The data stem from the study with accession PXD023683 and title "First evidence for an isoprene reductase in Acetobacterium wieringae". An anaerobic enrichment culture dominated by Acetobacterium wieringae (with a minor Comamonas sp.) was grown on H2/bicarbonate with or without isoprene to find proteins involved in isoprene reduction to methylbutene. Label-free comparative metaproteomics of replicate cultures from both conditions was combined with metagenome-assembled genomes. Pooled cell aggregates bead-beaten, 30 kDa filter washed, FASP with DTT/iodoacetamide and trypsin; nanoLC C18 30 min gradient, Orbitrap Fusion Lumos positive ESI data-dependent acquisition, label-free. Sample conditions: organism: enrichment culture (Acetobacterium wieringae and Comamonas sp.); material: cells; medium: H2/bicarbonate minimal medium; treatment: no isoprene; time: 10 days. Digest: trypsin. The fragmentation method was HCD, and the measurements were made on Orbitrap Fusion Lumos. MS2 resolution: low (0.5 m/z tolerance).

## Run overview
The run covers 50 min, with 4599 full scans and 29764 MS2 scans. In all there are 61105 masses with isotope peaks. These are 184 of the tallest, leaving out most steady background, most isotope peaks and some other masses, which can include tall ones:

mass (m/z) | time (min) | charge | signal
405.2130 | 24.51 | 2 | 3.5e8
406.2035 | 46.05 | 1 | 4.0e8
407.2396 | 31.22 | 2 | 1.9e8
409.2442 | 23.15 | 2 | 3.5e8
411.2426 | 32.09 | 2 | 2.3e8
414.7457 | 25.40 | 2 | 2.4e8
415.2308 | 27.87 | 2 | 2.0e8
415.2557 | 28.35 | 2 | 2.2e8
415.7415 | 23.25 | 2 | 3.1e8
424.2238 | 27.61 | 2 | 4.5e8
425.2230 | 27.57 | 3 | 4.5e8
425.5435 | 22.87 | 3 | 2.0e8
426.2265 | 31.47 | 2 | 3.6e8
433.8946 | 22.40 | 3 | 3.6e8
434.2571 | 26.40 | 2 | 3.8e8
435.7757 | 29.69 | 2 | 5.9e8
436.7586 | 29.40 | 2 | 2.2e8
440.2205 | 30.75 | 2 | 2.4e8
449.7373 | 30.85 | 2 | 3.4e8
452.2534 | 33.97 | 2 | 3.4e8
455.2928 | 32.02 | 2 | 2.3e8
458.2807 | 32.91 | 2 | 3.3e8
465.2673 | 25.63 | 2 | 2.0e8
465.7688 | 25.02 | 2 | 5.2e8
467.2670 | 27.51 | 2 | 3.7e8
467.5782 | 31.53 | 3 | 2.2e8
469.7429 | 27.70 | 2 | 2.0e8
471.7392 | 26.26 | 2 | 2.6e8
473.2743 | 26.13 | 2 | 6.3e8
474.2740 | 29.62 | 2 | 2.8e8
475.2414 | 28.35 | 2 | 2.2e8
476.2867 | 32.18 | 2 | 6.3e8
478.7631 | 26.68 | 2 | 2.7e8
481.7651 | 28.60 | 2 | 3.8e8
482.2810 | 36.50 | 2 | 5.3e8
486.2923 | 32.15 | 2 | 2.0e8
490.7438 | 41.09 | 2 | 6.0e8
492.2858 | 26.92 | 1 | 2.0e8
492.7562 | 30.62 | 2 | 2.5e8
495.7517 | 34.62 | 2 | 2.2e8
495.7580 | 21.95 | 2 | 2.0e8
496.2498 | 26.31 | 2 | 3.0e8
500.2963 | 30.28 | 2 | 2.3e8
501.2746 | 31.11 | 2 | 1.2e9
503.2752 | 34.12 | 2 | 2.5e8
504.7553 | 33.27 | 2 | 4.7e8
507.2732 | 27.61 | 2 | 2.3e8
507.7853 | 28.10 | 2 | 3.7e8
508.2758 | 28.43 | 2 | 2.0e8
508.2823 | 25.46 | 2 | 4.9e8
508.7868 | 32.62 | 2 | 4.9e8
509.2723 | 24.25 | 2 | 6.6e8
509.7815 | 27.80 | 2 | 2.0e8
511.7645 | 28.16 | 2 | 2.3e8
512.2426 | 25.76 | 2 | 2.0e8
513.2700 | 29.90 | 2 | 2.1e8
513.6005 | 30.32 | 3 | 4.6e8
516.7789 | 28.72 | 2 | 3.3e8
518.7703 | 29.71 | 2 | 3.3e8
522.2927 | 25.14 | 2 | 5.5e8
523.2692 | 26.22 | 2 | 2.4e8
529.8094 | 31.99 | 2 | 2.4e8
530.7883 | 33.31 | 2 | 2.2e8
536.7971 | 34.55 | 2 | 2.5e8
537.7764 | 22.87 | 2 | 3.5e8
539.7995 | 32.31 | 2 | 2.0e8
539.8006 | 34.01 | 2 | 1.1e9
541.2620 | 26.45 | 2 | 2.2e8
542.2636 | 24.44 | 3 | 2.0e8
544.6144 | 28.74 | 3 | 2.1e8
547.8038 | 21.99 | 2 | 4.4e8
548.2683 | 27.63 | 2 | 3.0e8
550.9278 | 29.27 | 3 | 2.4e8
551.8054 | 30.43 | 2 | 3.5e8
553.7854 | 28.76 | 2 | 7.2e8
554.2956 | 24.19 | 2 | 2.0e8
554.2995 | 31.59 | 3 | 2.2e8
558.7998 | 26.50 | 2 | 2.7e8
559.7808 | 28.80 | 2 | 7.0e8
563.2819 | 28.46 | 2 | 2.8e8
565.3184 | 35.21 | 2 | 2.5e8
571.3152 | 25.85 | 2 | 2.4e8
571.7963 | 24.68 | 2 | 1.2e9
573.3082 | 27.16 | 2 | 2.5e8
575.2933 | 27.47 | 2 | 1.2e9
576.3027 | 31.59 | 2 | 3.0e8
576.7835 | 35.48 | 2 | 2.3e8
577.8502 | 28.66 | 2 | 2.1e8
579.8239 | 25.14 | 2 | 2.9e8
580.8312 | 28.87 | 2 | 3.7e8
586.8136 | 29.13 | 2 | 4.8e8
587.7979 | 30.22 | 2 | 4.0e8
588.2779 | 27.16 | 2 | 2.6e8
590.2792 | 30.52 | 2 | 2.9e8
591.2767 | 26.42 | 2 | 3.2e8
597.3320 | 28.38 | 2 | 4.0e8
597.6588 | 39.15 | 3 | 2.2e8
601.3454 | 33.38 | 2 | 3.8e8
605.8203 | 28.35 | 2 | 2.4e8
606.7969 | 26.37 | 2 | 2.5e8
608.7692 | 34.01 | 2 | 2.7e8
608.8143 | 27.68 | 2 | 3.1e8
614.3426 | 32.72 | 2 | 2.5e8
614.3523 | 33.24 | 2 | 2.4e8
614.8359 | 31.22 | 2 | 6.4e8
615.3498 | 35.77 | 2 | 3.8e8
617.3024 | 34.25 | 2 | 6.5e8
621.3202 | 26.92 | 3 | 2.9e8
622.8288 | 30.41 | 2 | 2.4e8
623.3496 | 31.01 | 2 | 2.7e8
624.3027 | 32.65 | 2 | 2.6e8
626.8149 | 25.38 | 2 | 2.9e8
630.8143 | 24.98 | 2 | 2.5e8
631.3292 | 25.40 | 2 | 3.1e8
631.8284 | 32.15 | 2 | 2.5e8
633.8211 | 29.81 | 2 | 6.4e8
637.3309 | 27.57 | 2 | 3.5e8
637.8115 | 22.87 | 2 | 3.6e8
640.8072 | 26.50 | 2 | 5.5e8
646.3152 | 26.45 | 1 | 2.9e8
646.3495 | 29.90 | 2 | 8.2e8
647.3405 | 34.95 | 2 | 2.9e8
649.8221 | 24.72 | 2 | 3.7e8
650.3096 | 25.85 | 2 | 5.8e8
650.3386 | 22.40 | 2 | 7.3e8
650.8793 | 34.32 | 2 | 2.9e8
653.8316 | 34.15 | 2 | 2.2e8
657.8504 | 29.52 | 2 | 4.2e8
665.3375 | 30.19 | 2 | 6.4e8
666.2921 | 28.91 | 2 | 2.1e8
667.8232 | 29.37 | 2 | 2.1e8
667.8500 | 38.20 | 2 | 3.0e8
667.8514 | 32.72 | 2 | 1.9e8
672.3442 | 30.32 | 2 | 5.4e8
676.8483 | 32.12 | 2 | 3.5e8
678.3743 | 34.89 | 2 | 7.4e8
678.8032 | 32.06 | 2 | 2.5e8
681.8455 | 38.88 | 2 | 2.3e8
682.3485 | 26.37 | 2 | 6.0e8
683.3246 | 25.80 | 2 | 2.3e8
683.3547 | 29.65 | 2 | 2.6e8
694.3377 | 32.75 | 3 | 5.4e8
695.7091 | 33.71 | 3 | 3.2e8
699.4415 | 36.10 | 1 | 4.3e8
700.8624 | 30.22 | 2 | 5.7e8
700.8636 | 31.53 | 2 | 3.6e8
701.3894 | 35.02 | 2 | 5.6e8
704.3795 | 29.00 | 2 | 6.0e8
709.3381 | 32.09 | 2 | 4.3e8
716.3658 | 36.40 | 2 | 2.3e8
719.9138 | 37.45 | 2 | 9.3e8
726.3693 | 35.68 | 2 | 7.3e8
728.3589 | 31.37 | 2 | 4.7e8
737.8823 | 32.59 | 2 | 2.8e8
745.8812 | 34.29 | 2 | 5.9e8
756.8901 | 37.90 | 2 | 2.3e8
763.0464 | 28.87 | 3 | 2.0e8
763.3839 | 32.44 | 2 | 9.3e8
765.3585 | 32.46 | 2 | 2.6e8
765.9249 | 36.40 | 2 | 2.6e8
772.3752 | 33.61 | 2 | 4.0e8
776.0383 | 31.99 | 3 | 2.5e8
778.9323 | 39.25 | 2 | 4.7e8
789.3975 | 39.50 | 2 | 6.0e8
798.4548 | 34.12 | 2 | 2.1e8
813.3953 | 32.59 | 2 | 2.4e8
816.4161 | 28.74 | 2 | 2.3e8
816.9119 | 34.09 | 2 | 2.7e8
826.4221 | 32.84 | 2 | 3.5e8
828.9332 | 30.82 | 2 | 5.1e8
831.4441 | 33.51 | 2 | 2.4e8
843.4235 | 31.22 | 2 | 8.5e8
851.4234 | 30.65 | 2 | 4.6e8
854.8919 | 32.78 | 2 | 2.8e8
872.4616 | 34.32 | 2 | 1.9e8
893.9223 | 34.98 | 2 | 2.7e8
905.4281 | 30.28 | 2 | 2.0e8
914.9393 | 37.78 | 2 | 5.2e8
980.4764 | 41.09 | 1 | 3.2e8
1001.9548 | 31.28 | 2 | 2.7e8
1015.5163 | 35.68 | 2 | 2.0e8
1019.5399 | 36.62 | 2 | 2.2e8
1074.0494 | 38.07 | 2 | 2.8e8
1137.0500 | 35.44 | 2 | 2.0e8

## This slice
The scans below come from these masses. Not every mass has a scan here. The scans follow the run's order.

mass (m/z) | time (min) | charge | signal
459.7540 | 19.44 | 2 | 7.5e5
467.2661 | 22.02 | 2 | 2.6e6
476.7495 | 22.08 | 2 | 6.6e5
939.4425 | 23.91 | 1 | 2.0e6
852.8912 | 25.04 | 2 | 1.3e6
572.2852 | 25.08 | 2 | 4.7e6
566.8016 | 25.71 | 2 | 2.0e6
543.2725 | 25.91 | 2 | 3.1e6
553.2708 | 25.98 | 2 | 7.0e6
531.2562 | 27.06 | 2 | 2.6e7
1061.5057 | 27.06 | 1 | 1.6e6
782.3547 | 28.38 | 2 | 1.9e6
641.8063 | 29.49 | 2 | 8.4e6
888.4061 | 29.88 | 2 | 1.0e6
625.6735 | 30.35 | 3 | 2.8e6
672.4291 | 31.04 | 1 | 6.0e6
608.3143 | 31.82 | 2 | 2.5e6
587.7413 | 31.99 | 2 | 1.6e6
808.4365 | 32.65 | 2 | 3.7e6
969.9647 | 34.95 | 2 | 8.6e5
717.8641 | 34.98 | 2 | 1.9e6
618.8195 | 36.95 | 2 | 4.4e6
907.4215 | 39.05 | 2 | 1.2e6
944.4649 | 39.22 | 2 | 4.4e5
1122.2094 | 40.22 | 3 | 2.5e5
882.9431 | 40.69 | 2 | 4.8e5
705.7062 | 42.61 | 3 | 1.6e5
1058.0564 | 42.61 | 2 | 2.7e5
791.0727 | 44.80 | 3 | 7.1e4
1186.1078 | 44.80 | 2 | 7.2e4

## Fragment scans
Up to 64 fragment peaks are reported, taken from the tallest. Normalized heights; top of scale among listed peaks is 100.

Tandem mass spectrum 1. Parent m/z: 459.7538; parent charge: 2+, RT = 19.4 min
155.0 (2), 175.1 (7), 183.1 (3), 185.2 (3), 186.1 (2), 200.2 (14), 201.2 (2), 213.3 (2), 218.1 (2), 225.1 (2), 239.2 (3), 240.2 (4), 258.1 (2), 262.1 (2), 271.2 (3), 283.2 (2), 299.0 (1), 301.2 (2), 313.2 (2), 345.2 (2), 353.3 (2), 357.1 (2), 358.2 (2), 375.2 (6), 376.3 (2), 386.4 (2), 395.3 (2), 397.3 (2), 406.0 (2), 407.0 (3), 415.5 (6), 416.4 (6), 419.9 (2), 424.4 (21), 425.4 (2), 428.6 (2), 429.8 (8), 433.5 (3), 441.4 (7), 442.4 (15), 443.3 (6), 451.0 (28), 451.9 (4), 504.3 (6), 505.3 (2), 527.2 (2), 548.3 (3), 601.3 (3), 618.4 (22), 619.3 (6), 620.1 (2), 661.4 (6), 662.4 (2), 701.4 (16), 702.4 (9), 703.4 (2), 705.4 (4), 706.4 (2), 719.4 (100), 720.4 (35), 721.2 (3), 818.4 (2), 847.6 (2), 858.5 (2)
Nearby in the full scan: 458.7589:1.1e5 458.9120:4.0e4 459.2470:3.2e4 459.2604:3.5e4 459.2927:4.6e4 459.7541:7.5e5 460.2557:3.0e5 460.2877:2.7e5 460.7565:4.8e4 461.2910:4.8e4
Labelled peaks: y(6) (719.4); y(6) 13C (720.4); p-H2O^2 (451.0); y(5) (618.4); y(7)^2 (424.4); y(6)-H2O (701.4); b(2) (200.2); y(1) (175.1); y(3) (375.2); y(5) 13C (619.3); y(4) (504.3); y(5)-NH3 (601.3); b(2)-NH3 (183.1); b(3)-H2O (283.2); b(3) (301.2); y(2) (262.1); y(3) 13C (376.3); y(4) 13C (505.3)
Best candidate: AKTNEISR
Posterior probability: 99%

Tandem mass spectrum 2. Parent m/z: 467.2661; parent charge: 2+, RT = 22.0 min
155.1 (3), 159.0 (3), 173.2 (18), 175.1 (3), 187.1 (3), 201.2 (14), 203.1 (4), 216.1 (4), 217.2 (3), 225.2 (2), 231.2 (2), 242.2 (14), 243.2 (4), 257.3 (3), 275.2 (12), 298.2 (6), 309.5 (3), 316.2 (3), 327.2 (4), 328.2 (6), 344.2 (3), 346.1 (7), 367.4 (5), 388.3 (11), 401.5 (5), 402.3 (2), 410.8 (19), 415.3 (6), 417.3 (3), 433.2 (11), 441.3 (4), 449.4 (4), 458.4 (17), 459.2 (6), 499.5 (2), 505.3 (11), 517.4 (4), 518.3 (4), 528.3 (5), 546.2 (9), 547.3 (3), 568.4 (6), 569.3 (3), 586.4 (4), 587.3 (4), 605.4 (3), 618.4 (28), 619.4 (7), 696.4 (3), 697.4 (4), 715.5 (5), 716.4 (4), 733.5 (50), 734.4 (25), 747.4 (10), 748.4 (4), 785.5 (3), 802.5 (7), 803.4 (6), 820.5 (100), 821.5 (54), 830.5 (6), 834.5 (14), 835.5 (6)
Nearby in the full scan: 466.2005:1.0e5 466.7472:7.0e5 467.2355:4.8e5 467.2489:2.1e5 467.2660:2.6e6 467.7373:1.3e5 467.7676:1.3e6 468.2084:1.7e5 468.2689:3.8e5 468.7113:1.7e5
Labelled peaks: y(7) (820.5); y(7) 13C (821.5); y(6) (733.5); y(5) (618.4); y(6) 13C (734.4); y(7)^2 (410.8); a(2) (173.2); p-H2O^2 (458.4); b(2) (201.2); y(2) (275.2); y(3) (388.3); b(5) (546.2); y(7)-H2O (802.5); y(5) 13C (619.4); b(3)-H2O (298.2); b(5)-H2O (528.3); y(6)-H2O (715.5); y(4) (517.4); b(5) 13C (547.3); b(3) (316.2); b(4) (417.3); y(2)-H2O (257.3)
Best candidate: LSDTEIKK
Posterior probability: 99%

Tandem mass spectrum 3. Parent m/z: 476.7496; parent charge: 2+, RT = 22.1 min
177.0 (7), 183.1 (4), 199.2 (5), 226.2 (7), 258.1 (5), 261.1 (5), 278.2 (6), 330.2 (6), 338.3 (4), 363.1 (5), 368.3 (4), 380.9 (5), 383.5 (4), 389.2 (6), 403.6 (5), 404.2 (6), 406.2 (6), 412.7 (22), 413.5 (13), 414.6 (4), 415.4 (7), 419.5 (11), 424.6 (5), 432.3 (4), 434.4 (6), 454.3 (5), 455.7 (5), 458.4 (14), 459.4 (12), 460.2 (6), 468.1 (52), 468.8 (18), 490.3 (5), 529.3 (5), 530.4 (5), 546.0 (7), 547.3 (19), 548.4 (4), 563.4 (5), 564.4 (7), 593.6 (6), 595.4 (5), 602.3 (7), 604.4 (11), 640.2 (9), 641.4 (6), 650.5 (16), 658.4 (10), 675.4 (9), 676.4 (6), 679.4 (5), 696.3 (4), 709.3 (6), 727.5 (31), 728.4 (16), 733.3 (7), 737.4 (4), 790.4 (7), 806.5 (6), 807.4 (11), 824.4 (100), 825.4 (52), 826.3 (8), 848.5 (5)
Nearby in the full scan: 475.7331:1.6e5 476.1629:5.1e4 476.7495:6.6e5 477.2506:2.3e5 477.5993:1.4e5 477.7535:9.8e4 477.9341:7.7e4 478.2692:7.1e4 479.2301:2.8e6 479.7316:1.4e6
Labelled peaks: y(7) (824.4); y(7) 13C (825.4); p-H2O^2 (468.1); y(6) (727.5); y(7)^2 (412.7); b(5) (547.3); y(6) 13C (728.4); b(4)-H2O (458.4); y(7)-NH3 (807.4); b(6) (675.4); y(5) (640.2); b(2) (226.2); y(3)-NH3 (389.2); y(6)-H2O (709.3); y(3) (406.2); y(2) (278.2); b(5)-H2O (529.3); b(5) 13C (548.4)
Best candidate: KPSYAQMK
Posterior probability: 98%

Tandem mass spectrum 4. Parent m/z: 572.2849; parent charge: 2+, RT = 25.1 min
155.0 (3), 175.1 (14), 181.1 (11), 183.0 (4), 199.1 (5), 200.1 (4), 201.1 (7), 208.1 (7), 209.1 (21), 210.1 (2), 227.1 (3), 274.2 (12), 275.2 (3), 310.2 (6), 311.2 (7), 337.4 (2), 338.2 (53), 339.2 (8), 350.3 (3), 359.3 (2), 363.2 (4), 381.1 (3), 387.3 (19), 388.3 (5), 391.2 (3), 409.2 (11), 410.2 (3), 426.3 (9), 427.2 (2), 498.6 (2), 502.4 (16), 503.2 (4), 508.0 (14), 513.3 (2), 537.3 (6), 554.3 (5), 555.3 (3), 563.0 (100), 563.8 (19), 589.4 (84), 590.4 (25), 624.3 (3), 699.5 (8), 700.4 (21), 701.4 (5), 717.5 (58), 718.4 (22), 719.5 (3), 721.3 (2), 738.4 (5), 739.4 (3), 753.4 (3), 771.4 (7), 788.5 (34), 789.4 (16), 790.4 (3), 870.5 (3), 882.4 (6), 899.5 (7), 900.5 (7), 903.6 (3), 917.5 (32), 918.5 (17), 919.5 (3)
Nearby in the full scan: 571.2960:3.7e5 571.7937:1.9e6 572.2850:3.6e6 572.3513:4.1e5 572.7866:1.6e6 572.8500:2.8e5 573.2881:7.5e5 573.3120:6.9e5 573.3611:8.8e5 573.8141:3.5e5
Labelled peaks: p-H2O^2 (563.0); y(5) (589.4); y(6) (717.5); b(3)-H2O (338.2); y(7) (788.5); y(8) (917.5); y(5) 13C (590.4); y(6) 13C (718.4); y(6)-NH3 (700.4); b(2)-H2O (209.1); y(3) (387.3); y(8) 13C (918.5); y(4) (502.4); y(7) 13C (789.4); y(9)^2 (508.0); y(1) (175.1); y(2) (274.2); b(4)-H2O (409.2); y(6)-H2O (699.5); y(8)-H2O (899.5); y(7)-NH3 (771.4); b(5)-H2O (537.3); y(3) 13C (388.3); y(6)-NH3 13C (701.4); a(2) (199.1); y(4) 13C (503.2); b(6)-H2O (624.3); b(2) (227.1); b(8) (870.5)
Best candidate: Q[Deamidated]PEAQSDIVR
Posterior probability: 98%

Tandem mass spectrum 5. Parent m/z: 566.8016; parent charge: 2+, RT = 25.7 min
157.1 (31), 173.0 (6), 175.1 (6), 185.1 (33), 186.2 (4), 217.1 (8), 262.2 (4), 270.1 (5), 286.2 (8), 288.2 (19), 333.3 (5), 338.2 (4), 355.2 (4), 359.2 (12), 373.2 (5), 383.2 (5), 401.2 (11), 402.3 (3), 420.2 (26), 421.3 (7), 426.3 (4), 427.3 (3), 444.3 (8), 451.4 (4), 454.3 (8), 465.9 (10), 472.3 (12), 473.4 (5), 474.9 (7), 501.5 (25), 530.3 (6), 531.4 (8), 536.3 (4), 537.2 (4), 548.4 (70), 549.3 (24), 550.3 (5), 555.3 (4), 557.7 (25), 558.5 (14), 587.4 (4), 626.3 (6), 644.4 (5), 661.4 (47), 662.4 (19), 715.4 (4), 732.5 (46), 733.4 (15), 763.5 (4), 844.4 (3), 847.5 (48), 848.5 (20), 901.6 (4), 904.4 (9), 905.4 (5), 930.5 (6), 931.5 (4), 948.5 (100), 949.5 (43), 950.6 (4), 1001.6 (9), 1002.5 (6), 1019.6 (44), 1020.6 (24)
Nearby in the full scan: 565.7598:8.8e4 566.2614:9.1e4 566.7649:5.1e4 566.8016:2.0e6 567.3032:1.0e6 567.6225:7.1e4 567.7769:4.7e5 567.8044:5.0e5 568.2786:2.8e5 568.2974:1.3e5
Labelled peaks: y(9) (948.5); y(5) (548.4); y(8) (847.5); y(6) (661.4); y(7) (732.5); y(10) (1019.6); y(9) 13C (949.5); b(2) (185.1); a(2) (157.1); y(4) (420.2); p-H2O^2 (557.7); y(10)-H2O^2 (501.5); y(10) 13C (1020.6); y(5) 13C (549.3); y(8) 13C (848.5); y(6) 13C (662.4); y(7) 13C (733.4); b(5) (472.3); b(4) (401.2); y(9)-H2O^2 (465.9); y(10)-H2O (1001.6); b(5)-H2O (454.3); y(5)-NH3 (531.4); a(5) (444.3); b(3) (286.2); y(9)^2 (474.9); y(4) 13C (421.3); y(5)-H2O (530.3); y(1) (175.1); b(4)-H2O (383.2); y(3) (333.3); a(4) (373.2); b(5) 13C (473.4); y(6)-NH3 (644.4); y(2) (262.2); y(7)-NH3 (715.4)
Best candidate: IATDAIQSASR
Posterior probability: 99%

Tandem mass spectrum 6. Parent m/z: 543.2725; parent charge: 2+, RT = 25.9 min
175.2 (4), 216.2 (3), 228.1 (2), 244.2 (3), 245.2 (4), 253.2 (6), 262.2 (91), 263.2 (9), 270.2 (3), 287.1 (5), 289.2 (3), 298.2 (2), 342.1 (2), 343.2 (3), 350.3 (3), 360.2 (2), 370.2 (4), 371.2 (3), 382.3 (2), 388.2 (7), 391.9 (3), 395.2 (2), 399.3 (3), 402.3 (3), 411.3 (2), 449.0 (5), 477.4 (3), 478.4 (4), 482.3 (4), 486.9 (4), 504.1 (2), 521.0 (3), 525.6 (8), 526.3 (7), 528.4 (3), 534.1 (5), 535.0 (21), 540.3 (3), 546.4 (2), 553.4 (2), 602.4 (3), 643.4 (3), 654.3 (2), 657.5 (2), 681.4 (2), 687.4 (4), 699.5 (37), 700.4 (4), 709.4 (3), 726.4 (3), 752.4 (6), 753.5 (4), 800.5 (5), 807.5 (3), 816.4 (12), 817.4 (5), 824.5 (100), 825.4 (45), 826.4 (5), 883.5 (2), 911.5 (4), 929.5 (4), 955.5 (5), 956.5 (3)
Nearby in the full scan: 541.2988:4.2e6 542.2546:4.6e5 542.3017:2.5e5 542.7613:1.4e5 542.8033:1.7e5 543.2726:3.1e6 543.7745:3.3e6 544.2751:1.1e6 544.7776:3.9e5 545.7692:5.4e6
Labelled peaks: b(6) (824.5); y(2) (262.2); b(6) 13C (825.4); y(6) (816.4); b(2)-NH3 (253.2); y(7)-NH3 (955.5); y(6) 13C (817.4); y(5) (687.4); b(7) (911.5); y(1) (175.2); y(2)-NH3 (245.2); b(6)-NH3 (807.5); y(7)-NH3 13C (956.5); b(2) (270.2); b(4)-H2O (528.4); y(4) (540.3); b(5) (709.4); b(3) (399.3); y(2)-H2O (244.2); b(3)-NH3 (382.3); a(5) (681.4); b(4) (546.4); a(7) (883.5); y(3)-NH3 (360.2)
Best candidate: IREFYDSR
Posterior probability: 99%

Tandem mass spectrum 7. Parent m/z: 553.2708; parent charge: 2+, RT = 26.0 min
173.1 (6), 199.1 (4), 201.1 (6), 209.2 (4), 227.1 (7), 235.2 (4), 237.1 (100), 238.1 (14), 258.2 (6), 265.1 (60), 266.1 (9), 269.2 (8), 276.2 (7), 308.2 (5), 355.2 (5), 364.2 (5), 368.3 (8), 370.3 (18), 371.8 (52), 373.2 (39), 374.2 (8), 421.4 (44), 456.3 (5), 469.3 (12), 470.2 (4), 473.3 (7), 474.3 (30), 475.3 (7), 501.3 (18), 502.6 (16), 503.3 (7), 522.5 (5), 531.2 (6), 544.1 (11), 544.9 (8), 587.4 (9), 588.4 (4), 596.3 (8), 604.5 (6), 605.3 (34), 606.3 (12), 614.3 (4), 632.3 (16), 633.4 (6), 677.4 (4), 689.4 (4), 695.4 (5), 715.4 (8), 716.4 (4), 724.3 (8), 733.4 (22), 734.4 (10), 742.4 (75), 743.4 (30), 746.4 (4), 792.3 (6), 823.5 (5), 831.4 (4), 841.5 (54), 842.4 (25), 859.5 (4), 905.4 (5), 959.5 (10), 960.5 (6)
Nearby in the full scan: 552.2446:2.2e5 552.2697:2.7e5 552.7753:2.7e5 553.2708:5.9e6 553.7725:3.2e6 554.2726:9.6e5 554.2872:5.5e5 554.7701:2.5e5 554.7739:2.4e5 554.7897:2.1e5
Labelled peaks: a(2) (237.1); y(6) (742.4); b(2) (265.1); y(7) (841.5); y(6)^2 (371.8); y(7)^2 (421.4); y(3) (373.2); y(5) (605.3); y(6) 13C (743.4); y(4) (474.3); y(7) 13C (842.4); b(6) (733.4); b(4) (501.3); b(5) (632.3); y(5) 13C (606.3); p-H2O^2 (544.1); b(8) (959.5); b(6) 13C (734.4); y(5)-H2O (587.4); y(6)-H2O (724.3); b(6)-H2O (715.4); y(3) 13C (374.2); a(4) (473.3); y(2) (276.2); y(4) 13C (475.3); b(8) 13C (960.5); y(2)-H2O (258.2); b(5) 13C (633.4); y(4)-H2O (456.3); y(3)-H2O (355.2); y(7)-H2O (823.5); b(3) (364.2); b(6)-H2O 13C (716.4); b(5)-H2O (614.3)
Best candidate: TYVHMTPEK
Posterior probability: 99%

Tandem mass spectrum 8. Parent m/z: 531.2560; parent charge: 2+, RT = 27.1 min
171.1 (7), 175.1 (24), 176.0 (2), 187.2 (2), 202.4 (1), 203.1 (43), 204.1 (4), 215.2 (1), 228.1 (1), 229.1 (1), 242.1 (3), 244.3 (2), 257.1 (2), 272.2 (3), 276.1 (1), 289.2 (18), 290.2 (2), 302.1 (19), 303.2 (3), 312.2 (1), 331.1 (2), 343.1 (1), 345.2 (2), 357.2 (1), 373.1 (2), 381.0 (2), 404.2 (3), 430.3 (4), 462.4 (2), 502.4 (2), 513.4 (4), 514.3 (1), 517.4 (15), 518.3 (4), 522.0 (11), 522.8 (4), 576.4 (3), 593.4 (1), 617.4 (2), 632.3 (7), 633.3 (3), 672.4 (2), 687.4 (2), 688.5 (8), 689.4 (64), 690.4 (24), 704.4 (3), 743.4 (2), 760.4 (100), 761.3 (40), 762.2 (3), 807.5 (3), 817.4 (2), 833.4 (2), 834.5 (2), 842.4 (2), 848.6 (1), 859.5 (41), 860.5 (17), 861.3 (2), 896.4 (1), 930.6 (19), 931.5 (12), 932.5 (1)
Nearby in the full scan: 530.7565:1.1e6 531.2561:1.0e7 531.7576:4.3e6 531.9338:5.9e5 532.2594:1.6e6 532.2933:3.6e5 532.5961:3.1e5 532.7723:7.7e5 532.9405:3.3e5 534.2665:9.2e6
Labelled peaks: y(7) (760.4); y(6) (689.4); b(2) (203.1); y(8) (859.5); y(7) 13C (761.3); y(1) or a(2) (175.1); y(6) 13C (690.4); b(3) (302.1); y(9) (930.6); y(2) (289.2); y(8) 13C (860.5); y(4) (517.4); y(9) 13C (931.5); p-H2O^2 (522.0); y(5) (632.3); y(4) 13C (518.3); b(5) (430.3); y(2)-NH3 (272.2); y(5) 13C (633.3); y(3) (404.2); y(7)-NH3 (743.4); y(6)-NH3 (672.4)
Best candidate: MAVAGDLDNR
Posterior probability: 99%

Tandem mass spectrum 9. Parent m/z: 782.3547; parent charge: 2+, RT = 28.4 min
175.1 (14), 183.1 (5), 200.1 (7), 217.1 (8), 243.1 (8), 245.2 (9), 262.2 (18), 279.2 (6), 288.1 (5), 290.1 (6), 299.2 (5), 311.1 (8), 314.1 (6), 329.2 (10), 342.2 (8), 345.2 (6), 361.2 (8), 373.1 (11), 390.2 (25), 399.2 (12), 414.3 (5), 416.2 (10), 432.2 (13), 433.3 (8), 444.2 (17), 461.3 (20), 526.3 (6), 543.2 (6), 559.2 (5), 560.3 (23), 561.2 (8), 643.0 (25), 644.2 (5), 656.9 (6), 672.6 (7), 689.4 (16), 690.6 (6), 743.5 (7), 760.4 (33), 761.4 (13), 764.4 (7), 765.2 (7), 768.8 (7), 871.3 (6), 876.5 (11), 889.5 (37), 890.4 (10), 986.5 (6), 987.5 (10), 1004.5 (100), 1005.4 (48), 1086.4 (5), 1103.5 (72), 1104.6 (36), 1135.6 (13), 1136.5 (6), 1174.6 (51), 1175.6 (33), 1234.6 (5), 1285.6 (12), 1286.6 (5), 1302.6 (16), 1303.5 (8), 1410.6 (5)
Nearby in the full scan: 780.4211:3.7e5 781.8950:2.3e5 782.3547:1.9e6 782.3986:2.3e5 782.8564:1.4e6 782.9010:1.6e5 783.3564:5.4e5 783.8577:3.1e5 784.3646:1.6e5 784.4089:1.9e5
Labelled peaks: y(9) (1004.5); y(10) (1103.5); y(11) (1174.6); y(9) 13C (1005.4); y(8) (889.5); y(10) 13C (1104.6); y(7) (760.4); y(11) 13C (1175.6); b(3) (390.2); y(12)-H2O^2 (643.0); y(5) or b(5) (560.3); b(4) (461.3); b(2) (262.2); b(4)-NH3 (444.2); y(12) (1302.6); y(6) (689.4); y(1) (175.1); y(4) (432.2); y(7) 13C (761.4); y(12)-NH3 (1285.6); b(3)-NH3 (373.1); y(8) 13C (890.4); b(9)-NH3 or y(9)-NH3 (987.5); b(2)-NH3 (245.2); y(12) 13C (1303.5); y(3) (361.2); y(7)-NH3 (743.5); y(6) 13C (690.6); y(2) (290.1); y(12)-NH3 13C (1286.6); y(4)-H2O (414.3); y(10)-NH3 (1086.4)
Best candidate: FNQAVDEAEQAADR
Posterior probability: 99%

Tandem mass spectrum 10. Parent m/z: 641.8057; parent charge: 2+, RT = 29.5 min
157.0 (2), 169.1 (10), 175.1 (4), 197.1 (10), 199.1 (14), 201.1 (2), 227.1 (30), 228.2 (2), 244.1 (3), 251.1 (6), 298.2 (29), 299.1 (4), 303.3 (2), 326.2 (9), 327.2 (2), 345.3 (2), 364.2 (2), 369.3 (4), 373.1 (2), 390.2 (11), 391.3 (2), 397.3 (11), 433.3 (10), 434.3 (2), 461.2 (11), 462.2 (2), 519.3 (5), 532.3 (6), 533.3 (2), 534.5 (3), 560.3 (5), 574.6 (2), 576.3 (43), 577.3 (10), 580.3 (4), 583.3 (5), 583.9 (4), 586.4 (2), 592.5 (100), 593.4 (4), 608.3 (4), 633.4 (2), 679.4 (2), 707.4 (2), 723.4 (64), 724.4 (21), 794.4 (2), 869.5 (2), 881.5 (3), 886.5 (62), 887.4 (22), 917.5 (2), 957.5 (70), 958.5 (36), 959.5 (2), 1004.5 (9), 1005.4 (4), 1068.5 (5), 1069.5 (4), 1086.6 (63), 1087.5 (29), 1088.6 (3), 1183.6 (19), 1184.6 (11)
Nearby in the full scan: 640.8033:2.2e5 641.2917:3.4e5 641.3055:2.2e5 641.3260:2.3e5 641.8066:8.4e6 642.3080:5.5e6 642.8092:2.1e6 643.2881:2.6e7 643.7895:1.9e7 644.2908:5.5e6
Labelled peaks: y(11)^2 (592.5); y(9) (957.5); y(7) (723.4); y(10) (1086.6); y(8) (886.5); y(6) (576.3); y(9) 13C (958.5); y(10) 13C (1087.5); a(3) (298.2); y(8) 13C (887.4); y(7) 13C (724.4); y(11) (1183.6); y(4) (390.2); b(4) (397.3); y(11) 13C (1184.6); y(6) 13C (577.3); b(2) (197.1); a(2) (169.1); b(3) (326.2); a(5) (532.3); y(10)-H2O (1068.5); y(5) (519.3); b(5) (560.3); a(4) (369.3); y(1) (175.1); y(3) (303.3); y(4)-NH3 (373.1); y(8)-NH3 (869.5); a(6) (679.4); b(6) (707.4); y(4) 13C (391.3)
Best candidate: VPEAYFGESGAR
Posterior probability: 99%

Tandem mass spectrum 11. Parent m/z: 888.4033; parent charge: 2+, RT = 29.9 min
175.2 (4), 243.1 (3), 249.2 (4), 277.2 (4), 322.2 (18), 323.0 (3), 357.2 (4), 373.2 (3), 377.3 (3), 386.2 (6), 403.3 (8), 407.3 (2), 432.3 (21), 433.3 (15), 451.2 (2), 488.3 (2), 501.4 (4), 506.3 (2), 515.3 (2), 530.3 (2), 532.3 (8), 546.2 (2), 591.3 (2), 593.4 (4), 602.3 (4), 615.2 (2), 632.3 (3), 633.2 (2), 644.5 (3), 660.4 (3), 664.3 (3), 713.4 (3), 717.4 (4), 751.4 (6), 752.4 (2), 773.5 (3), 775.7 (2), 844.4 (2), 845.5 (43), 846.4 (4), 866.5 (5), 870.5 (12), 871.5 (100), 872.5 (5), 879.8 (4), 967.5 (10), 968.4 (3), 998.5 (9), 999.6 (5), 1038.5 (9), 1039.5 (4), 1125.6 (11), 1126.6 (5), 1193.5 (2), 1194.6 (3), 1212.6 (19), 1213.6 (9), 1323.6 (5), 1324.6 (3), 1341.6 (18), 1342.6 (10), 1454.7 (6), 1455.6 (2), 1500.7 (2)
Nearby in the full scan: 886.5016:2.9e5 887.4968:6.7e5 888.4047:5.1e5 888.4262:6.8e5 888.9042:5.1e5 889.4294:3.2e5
Labelled peaks: y(12) (1212.6); y(13) (1341.6); b(3) (322.2); y(11) (1125.6); y(9) (967.5); y(13) 13C (1342.6); y(12) 13C (1213.6); y(10) (1038.5); y(14) (1454.7); y(7) (751.4); y(11) 13C (1126.6); y(8) (866.5); y(13)-H2O (1323.6); y(10) 13C (1039.5); y(5) (593.4); y(9) 13C (968.4); y(12)-H2O (1194.6); y(3) (377.3); y(6) (664.3); a(4) (407.3); y(4)-H2O (488.3); y(14) 13C (1455.6); b(5)-H2O (546.2); y(7) 13C (752.4); y(4) (506.3)
Best candidate: TGYIESSATDSASEMVK
Posterior probability: 99%

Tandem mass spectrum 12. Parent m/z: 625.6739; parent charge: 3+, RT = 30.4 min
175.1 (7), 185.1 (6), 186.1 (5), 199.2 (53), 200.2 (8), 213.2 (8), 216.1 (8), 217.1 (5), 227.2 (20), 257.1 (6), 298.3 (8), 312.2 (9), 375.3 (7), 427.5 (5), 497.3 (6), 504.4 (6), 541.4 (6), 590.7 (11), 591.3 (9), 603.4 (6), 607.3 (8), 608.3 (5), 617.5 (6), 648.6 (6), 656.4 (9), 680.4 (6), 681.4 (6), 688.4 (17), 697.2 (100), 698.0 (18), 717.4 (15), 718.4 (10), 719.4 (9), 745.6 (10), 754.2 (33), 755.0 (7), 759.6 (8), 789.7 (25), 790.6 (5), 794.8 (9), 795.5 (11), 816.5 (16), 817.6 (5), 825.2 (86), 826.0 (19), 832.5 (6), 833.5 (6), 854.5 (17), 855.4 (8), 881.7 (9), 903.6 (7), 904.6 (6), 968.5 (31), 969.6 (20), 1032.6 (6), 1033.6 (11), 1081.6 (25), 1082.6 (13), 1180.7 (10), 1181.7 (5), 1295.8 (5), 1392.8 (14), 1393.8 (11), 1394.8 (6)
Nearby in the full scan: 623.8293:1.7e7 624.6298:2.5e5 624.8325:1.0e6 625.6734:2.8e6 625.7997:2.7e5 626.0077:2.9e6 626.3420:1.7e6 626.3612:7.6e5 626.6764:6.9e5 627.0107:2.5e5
Labelled peaks: y(12)^2 (697.2); y(15)^2 (825.2); a(2) (199.2); y(13)^2 (754.2); y(8) (968.5); y(14)^2 (789.7); y(9) (1081.6); y(8) 13C (969.6); b(2) (227.2); y(7) (854.5); y(6) (717.4); y(12) (1392.8); y(9) 13C (1082.6); y(10)^2 (590.7); y(12) 13C (1393.8); y(10) (1180.7); y(16)^2 (881.7); y(7) 13C (855.4); b(3) (298.3); y(1) (175.1); y(3) (375.3); y(9)^2 (541.4); y(5) (603.4); y(4) (504.4); y(11)^2 (648.6); b(4)^2 (185.1); y(2)-NH3 (257.1); y(11) (1295.8); y(10) 13C (1181.7)
Best candidate: IIAANPDVINHNVETVR
Posterior probability: 99%

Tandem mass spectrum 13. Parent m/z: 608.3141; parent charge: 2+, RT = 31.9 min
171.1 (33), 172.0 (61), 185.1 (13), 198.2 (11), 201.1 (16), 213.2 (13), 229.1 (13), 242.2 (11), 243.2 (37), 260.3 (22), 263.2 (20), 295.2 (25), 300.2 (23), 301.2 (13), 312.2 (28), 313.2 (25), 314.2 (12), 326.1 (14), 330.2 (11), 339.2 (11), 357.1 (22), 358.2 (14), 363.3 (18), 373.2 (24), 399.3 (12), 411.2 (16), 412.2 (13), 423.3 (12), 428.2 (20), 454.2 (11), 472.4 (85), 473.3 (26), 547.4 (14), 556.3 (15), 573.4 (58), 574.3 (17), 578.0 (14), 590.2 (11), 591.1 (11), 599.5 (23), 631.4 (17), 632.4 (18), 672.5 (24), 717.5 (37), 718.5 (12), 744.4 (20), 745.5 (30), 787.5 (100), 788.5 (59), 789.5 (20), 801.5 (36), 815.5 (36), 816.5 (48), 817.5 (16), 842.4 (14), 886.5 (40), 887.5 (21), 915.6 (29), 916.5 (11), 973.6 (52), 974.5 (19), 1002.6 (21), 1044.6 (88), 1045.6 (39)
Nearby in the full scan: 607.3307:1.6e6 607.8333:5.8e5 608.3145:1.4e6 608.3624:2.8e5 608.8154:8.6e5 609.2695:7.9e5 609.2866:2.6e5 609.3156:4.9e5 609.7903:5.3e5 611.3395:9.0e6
Labelled peaks: y(7) (787.5); y(10) (1044.6); y(4) (472.4); b(1) (172.0); y(7) 13C (788.5); y(5) (573.4); y(9) (973.6); y(8) (886.5); y(10) 13C (1045.6); b(2) (243.2); b(3)-H2O (312.2); y(4) 13C (473.3); y(6) (672.5); p-H2O^2 (599.5); y(2) (260.3); y(8) 13C (887.5); b(7) (744.4); y(9) 13C (974.5); y(5) 13C (574.3); b(4)-H2O (411.2); y(2)-H2O (242.2); b(3) (330.2)
Best candidate: [Carbamyl]-QASVDVTPDLK
Posterior probability: 90%

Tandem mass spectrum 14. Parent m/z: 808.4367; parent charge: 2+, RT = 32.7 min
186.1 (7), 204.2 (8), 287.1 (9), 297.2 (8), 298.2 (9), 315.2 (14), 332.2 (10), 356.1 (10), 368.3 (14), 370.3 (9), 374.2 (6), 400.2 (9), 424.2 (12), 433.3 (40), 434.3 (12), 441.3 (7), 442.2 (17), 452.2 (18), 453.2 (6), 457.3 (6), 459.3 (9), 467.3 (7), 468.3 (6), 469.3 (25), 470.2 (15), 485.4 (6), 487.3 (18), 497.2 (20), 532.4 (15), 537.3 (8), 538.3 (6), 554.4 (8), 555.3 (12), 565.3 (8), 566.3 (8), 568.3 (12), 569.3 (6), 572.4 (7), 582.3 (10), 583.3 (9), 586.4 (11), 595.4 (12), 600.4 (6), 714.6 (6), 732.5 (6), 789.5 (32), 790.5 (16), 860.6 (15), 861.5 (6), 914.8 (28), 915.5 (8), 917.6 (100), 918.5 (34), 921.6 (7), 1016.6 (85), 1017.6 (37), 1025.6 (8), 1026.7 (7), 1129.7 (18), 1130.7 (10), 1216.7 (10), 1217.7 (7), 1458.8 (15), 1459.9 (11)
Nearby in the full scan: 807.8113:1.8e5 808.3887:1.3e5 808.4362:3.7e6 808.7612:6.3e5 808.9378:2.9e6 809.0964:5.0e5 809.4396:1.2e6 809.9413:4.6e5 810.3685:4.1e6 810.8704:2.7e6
Labelled peaks: y(10) (917.6); y(11) (1016.6); y(4) (433.3); y(11) 13C (1017.6); y(10) 13C (918.5); y(8) (789.5); b(5)-H2O (469.3); y(12) (1129.7); b(5) (487.3); y(8) 13C (790.5); y(9) (860.6); y(5) (532.4); y(3)-NH3 (315.2); y(4) 13C (434.3); y(12) 13C (1130.7); y(3) (332.2); b(6)-H2O (582.3); y(13) (1216.7); b(4) (400.2); a(5) or y(10)^2 (459.3); y(2) (204.2); y(12)^2 (565.3); a(6) (572.4); y(2)-H2O (186.1); y(13) 13C (1217.7); b(6) (600.4); y(9) 13C (861.5); y(7) (732.5)
Best candidate: IGDNSIVGAGSLVTQGK
Posterior probability: 99%

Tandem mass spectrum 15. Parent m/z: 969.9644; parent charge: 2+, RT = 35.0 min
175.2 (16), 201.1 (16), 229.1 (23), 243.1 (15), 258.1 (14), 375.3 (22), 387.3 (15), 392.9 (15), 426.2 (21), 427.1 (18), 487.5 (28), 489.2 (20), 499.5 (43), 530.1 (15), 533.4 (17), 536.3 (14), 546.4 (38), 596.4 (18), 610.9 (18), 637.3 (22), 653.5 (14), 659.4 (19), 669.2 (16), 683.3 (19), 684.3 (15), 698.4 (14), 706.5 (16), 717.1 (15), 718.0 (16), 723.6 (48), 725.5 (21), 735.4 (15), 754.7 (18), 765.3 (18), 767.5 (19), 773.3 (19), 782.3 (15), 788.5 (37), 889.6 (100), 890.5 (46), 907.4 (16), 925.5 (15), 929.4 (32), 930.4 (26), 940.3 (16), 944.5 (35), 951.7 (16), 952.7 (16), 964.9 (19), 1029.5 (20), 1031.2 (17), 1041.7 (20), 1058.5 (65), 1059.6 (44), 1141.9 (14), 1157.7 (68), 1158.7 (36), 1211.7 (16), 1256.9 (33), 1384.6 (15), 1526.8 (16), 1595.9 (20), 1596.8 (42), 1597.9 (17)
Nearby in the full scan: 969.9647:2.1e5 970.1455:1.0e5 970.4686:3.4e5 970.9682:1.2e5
Labelled peaks: y(12) (1157.7); y(11) (1058.5); y(11) 13C (1059.6); y(6) (546.4); y(8) (788.5); y(12) 13C (1158.7); y(10) (944.5); y(13) (1256.9); y(3) (375.3); y(5) (489.2); y(7) (659.4); b(6) (683.3); y(1) (175.2); b(7) (782.3); y(11)^2 (530.1); b(3) (258.1); b(5) (536.3)
Best candidate: ADAYDM[Oxidation]VVNGVELGGGSIR
Posterior probability: 99%

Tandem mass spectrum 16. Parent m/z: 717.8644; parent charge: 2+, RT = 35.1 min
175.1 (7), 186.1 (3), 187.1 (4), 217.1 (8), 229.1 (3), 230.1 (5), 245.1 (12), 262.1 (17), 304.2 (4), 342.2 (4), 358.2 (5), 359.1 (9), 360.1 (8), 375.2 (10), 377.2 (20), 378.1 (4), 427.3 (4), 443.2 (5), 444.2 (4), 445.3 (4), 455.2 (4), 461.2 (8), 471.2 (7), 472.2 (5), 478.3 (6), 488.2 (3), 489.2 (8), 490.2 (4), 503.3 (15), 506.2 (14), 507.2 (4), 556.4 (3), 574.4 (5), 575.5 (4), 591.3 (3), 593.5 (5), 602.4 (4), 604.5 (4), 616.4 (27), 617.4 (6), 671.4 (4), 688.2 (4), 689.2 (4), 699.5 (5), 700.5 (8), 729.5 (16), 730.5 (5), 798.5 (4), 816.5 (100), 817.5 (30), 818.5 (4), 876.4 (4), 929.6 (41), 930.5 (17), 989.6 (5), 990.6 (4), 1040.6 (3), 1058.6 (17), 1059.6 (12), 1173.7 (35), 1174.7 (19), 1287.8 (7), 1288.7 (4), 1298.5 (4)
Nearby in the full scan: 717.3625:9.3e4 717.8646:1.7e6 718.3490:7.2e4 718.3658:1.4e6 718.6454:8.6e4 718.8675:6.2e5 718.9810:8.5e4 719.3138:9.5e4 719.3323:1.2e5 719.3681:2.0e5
Labelled peaks: y(7) (816.5); y(8) (929.6); y(10) (1173.7); y(7) 13C (817.5); y(5) (616.4); b(3) (377.2); y(10) 13C (1174.7); y(9) (1058.6); b(2) (262.1); y(8) 13C (930.5); y(6) (729.5); y(4) (503.3); b(4) (506.2); b(2)-NH3 (245.1); y(9) 13C (1059.6); y(3) (375.2); b(3)-H2O (359.1); b(4)-NH3 (489.2); y(1) (175.1); y(11) (1287.8); a(4) (478.3); y(5) 13C (617.4); y(3)-NH3 (358.2); y(6) 13C (730.5); b(4) 13C (507.2); b(3) 13C (378.1); y(11) 13C (1288.7); y(7)-H2O (798.5); b(4)-NH3 13C (490.2); y(2) (304.2); b(4)-H2O (488.2); a(5) (591.3); y(9)-H2O (1040.6)
Best candidate: FNDEISLLQAER
Posterior probability: 99%

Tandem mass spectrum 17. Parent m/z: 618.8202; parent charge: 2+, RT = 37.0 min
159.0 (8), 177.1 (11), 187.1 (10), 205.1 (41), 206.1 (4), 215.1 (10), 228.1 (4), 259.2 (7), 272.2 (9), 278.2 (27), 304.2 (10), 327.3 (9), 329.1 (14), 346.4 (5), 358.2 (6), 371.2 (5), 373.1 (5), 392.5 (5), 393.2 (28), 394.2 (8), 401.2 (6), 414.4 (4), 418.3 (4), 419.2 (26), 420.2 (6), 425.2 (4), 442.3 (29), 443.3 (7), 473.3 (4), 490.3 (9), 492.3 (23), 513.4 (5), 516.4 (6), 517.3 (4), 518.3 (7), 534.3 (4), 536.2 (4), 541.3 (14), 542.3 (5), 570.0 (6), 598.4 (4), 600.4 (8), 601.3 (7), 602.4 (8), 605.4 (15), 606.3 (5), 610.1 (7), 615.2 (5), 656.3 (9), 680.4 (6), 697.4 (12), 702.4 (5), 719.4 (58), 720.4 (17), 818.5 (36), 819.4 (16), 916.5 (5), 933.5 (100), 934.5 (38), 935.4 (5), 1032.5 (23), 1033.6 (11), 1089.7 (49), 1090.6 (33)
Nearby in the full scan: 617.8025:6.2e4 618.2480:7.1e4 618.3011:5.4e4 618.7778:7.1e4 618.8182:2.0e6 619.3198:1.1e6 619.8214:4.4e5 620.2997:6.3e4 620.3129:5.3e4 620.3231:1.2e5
Labelled peaks: y(8) (933.5); y(6) (719.4); y(10) (1089.7); b(2) (205.1); y(8) 13C (934.5); y(7) (818.5); y(3) (393.2); y(2) (278.2); b(4) (419.2); y(4) (492.3); y(9) (1032.5); y(6) 13C (720.4); y(7) 13C (819.4); y(5) (605.4); y(9) 13C (1033.6); a(2) (177.1); b(2)-H2O (187.1); b(3) (304.2); a(5) (490.3); y(3) 13C (394.2); b(5) (518.3); b(4) 13C (420.2); b(4)-H2O (401.2); y(5) 13C (606.3); b(6)-NH3 (615.2); y(6)-NH3 (702.4); y(8)-NH3 (916.5)
Best candidate: FGVDVNLVDMK
Posterior probability: 99%

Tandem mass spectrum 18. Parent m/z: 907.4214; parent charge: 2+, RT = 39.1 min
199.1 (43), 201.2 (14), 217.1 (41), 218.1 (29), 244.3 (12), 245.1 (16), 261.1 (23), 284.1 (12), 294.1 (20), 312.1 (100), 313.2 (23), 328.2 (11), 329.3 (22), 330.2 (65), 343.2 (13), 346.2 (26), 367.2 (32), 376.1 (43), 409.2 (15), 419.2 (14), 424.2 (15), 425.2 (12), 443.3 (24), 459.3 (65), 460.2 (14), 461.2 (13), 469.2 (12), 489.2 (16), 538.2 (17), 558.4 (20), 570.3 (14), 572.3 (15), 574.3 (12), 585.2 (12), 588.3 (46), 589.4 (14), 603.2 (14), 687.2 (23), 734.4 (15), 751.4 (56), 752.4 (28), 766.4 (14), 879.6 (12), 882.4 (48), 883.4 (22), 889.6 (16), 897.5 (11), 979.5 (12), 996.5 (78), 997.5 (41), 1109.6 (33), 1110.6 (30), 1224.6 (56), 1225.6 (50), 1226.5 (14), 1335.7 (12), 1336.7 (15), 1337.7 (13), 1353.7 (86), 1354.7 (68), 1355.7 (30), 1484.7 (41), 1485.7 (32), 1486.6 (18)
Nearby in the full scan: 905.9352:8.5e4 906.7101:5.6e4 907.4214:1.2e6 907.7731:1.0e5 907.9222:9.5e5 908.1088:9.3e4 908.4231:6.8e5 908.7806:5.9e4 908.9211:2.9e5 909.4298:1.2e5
Labelled peaks: b(3)-H2O (312.1); y(11) (1353.7); y(8) (996.5); y(11) 13C (1354.7); y(4) (459.3); b(3) (330.2); y(10) (1224.6); y(6) (751.4); y(10) 13C (1225.6); y(7) (882.4); y(5) (588.3); b(2)-H2O (199.1); y(8) 13C (997.5); b(2) (217.1); y(12) (1484.7); y(9) (1109.6); y(12) 13C (1485.7); y(2) (218.1); y(6) 13C (752.4); y(3) (346.2); b(4)-H2O (443.3); b(6)-H2O (687.2); y(7) 13C (883.4); y(11)-NH3 (1336.7); y(6)-NH3 (734.4); b(5)-H2O (572.3); b(10) (1226.5); y(4) 13C (460.2); y(5) 13C (589.4); y(5)-H2O (570.3); y(2)-NH3 (201.2); b(4) (461.2); y(11)-NH3 13C (1337.7); y(8)-NH3 (979.5); y(11)-H2O (1335.7); y(3)-H2O (328.2)
Best candidate: ESLMEDLNMYELQAK
Posterior probability: 99%

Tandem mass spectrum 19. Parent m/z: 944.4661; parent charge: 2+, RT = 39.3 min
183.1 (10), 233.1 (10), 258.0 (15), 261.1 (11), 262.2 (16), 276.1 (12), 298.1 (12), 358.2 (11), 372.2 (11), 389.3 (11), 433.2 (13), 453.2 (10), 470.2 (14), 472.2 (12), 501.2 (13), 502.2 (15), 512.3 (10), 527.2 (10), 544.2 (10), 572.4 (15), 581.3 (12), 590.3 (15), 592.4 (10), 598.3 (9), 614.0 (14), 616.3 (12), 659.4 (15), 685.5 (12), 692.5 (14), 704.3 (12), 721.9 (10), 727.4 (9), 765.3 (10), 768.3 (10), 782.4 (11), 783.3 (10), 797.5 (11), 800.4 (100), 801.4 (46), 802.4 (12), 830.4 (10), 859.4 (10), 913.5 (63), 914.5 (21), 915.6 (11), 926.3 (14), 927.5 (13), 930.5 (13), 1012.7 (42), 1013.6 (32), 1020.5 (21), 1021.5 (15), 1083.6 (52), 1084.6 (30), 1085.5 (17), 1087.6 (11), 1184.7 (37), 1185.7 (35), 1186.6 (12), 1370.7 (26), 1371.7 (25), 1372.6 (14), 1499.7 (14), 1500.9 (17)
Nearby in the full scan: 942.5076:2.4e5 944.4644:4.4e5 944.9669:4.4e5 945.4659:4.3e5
Labelled peaks: y(7) (800.4); y(8) (913.5); y(10) (1083.6); y(7) 13C (801.4); y(9) (1012.7); y(11) (1184.7); y(9) 13C (1013.6); y(10) 13C (1084.6); y(12) (1370.7); y(12) 13C (1371.7); y(8) 13C (914.5); y(2) (262.2); y(5)-NH3 (572.4); y(13) (1499.7); b(4)-NH3 (501.2); b(5) (704.3); b(2) (261.1); b(3) (389.3); b(3)-NH3 (372.2); y(7)-H2O (782.4); b(7)-NH3 (859.4)
Best candidate: LFQEWTAVIPNPDDSR
Posterior probability: 99%

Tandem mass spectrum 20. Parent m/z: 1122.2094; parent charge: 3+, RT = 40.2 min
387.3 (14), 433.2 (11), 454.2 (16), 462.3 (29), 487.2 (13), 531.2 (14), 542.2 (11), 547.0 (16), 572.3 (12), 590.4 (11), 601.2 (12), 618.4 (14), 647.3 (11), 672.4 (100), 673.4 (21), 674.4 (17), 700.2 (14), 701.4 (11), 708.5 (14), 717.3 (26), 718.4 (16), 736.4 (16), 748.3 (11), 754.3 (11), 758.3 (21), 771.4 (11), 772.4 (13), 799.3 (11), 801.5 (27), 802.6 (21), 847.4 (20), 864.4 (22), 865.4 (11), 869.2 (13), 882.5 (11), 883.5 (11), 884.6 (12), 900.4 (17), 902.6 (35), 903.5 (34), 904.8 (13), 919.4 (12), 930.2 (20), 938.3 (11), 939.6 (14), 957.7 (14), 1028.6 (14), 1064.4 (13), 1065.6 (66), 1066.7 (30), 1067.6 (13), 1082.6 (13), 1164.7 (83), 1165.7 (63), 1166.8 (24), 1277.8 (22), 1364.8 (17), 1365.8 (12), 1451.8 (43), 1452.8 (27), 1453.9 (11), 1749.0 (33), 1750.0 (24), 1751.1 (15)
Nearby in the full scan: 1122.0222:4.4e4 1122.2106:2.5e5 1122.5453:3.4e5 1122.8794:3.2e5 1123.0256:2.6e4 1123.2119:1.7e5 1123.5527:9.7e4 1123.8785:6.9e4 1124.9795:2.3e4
Labelled peaks: y(6) (672.4); y(10) (1164.7); y(9) (1065.6); y(10) 13C (1165.7); y(13) (1451.8); y(8) (902.6); y(16) (1749.0); y(9) 13C (1066.7); y(4) (462.3); y(7) (801.5); y(13) 13C (1452.8); b(7) (717.3); y(16) 13C (1750.0); y(11) (1277.8); b(8) (864.4); y(6) 13C (673.4); y(17)-H2O^2 (930.2); b(8)-NH3 (847.4); y(12) (1364.8); b(7) 13C (718.4); b(6) (618.4); b(18)^2 (957.7); b(5) (487.2); y(8)-H2O (884.6); y(12) 13C (1365.8); b(6)-NH3 (601.2); b(8) 13C (865.4)
Best candidate: ADANDMVFYTTDGSQPTVSSIVYTEPITLTK
Posterior probability: 90%

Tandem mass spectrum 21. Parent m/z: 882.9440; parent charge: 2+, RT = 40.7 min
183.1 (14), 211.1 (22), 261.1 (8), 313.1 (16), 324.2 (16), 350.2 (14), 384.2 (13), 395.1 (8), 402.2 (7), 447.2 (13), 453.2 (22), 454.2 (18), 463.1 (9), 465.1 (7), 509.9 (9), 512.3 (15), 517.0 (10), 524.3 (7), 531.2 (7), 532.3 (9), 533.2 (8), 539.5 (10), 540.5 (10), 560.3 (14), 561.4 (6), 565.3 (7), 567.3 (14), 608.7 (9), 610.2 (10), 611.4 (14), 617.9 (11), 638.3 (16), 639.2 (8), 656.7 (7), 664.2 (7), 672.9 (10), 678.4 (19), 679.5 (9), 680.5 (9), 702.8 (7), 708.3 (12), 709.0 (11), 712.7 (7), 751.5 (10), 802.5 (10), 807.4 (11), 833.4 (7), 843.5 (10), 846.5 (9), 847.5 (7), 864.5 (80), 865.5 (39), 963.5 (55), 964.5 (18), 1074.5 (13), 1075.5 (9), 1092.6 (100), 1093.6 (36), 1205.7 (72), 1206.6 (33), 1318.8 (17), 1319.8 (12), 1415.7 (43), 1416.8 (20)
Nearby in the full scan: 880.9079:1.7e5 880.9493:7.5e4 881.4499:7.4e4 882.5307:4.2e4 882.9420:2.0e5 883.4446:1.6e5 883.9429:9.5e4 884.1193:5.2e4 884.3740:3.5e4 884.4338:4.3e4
Labelled peaks: y(9) (1092.6); y(7) (864.5); y(10) (1205.7); y(8) (963.5); y(12) (1415.7); y(7) 13C (865.5); y(9) 13C (1093.6); y(10) 13C (1206.6); y(12) 13C (1416.8); y(5) (678.4); y(8) 13C (964.5); y(11) (1318.8); b(5) (560.3); b(3) (350.2); b(4) (447.2); y(3)-H2O (384.2); y(9)-H2O (1074.5); y(11) 13C (1319.8); y(6) (807.4); b(7) (802.5); a(5) (532.3); y(5) 13C (679.5); y(9)-H2O 13C (1075.5); y(7)-H2O (846.5); y(3) (402.2); y(4) (531.2); b(5) 13C (561.4)
Best candidate: ADYPLIEVGEFELNR
Posterior probability: 99%

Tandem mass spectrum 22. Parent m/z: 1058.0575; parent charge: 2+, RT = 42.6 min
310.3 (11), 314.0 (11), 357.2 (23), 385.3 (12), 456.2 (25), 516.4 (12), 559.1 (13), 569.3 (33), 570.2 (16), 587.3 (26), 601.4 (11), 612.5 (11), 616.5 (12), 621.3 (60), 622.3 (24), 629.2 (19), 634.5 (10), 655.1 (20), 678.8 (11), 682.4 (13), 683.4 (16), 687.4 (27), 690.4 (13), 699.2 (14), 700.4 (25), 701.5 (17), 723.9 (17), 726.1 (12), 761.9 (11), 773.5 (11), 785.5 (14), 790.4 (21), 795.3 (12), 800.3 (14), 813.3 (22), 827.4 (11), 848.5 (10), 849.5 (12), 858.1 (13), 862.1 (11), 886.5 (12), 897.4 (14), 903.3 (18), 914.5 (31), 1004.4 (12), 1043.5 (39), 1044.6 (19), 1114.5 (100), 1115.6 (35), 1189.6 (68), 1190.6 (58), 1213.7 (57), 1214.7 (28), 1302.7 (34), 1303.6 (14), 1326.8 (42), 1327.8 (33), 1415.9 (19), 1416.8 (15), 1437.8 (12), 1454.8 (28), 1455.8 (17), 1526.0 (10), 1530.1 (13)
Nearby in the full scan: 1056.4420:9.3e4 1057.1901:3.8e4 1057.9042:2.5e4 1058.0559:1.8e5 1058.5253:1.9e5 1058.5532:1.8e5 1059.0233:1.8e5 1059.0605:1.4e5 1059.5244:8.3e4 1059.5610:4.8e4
Labelled peaks: y(10) (1189.6); y(5) (621.3); y(10) 13C (1190.6); y(11) (1302.7); b(6)-H2O (569.3); b(6) (587.3); b(7) (700.4); b(5) (456.2); y(5) 13C (622.3); b(4) (357.2); b(8) (813.3); y(12) (1415.9); b(6)-H2O 13C (570.2); y(12) 13C (1416.8); a(8) (785.5); y(11) 13C (1303.6); b(7)-H2O (682.4); y(2) (310.3); y(7) (848.5)
Best candidate: AADVVMILLPDENIPDVYK
Posterior probability: 99%

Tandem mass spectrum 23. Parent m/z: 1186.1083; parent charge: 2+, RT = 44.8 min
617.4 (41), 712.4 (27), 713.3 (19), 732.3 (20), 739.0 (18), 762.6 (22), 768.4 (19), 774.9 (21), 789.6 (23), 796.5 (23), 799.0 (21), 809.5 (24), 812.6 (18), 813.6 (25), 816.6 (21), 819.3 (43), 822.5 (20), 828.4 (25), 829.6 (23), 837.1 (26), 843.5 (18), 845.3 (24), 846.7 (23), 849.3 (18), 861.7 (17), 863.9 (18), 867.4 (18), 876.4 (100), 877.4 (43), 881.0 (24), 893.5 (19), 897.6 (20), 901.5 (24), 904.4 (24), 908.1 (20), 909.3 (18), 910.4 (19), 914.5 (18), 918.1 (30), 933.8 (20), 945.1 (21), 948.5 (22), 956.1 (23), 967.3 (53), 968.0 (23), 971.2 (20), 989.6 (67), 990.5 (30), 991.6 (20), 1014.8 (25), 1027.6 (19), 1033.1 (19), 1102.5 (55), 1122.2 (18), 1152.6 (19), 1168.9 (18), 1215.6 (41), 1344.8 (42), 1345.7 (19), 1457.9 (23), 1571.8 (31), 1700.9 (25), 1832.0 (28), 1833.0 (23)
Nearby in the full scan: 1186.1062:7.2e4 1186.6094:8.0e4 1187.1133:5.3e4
Labelled peaks: y(9) (876.4); y(10) (989.6); y(11) (1102.5); y(9) 13C (877.4); y(8) (819.3); y(13) (1344.8); y(6) (617.4); y(12) (1215.6); y(15) (1571.8); y(10) 13C (990.5); y(17) (1832.0); y(19)^2 (1014.8); y(16) (1700.9); y(14) (1457.9); y(17) 13C (1833.0); y(7) (732.3); b(8)-NH3 (897.6); y(13) 13C (1345.7); b(9) (1027.6); b(8) (914.5)
Best candidate: IETPVMENLELLLGSDGGENLK
Posterior probability: 99%

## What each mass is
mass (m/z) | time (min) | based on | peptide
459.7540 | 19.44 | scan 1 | AKTNEISR
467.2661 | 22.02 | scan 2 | LSDTEIKK
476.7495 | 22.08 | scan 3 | KPSYAQMK
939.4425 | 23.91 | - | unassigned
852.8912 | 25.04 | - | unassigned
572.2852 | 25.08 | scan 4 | Q[Deamidated]PEAQSDIVR
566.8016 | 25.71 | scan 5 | IATDAIQSASR
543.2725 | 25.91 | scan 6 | IREFYDSR
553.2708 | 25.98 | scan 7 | TYVHMTPEK
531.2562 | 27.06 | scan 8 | MAVAGDLDNR
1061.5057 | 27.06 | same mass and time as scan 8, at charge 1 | MAVAGDLDNR
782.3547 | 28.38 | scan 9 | FNQAVDEAEQAADR
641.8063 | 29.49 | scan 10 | VPEAYFGESGAR
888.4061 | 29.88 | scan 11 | TGYIESSATDSASEMVK
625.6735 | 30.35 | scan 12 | IIAANPDVINHNVETVR
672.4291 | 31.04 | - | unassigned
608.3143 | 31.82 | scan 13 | [Carbamyl]-QASVDVTPDLK
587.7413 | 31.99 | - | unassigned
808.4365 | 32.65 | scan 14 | IGDNSIVGAGSLVTQGK
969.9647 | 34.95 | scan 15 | ADAYDM[Oxidation]VVNGVELGGGSIR
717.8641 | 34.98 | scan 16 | FNDEISLLQAER
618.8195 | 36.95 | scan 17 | FGVDVNLVDMK
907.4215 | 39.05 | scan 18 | ESLMEDLNMYELQAK
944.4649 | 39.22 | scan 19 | LFQEWTAVIPNPDDSR
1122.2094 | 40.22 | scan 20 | ADANDMVFYTTDGSQPTVSSIVYTEPITLTK
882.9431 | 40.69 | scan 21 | ADYPLIEVGEFELNR
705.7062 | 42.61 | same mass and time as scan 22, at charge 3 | AADVVMILLPDENIPDVYK
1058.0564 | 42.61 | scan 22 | AADVVMILLPDENIPDVYK
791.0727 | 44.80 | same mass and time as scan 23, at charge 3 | IETPVMENLELLLGSDGGENLK
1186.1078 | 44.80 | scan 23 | IETPVMENLELLLGSDGGENLK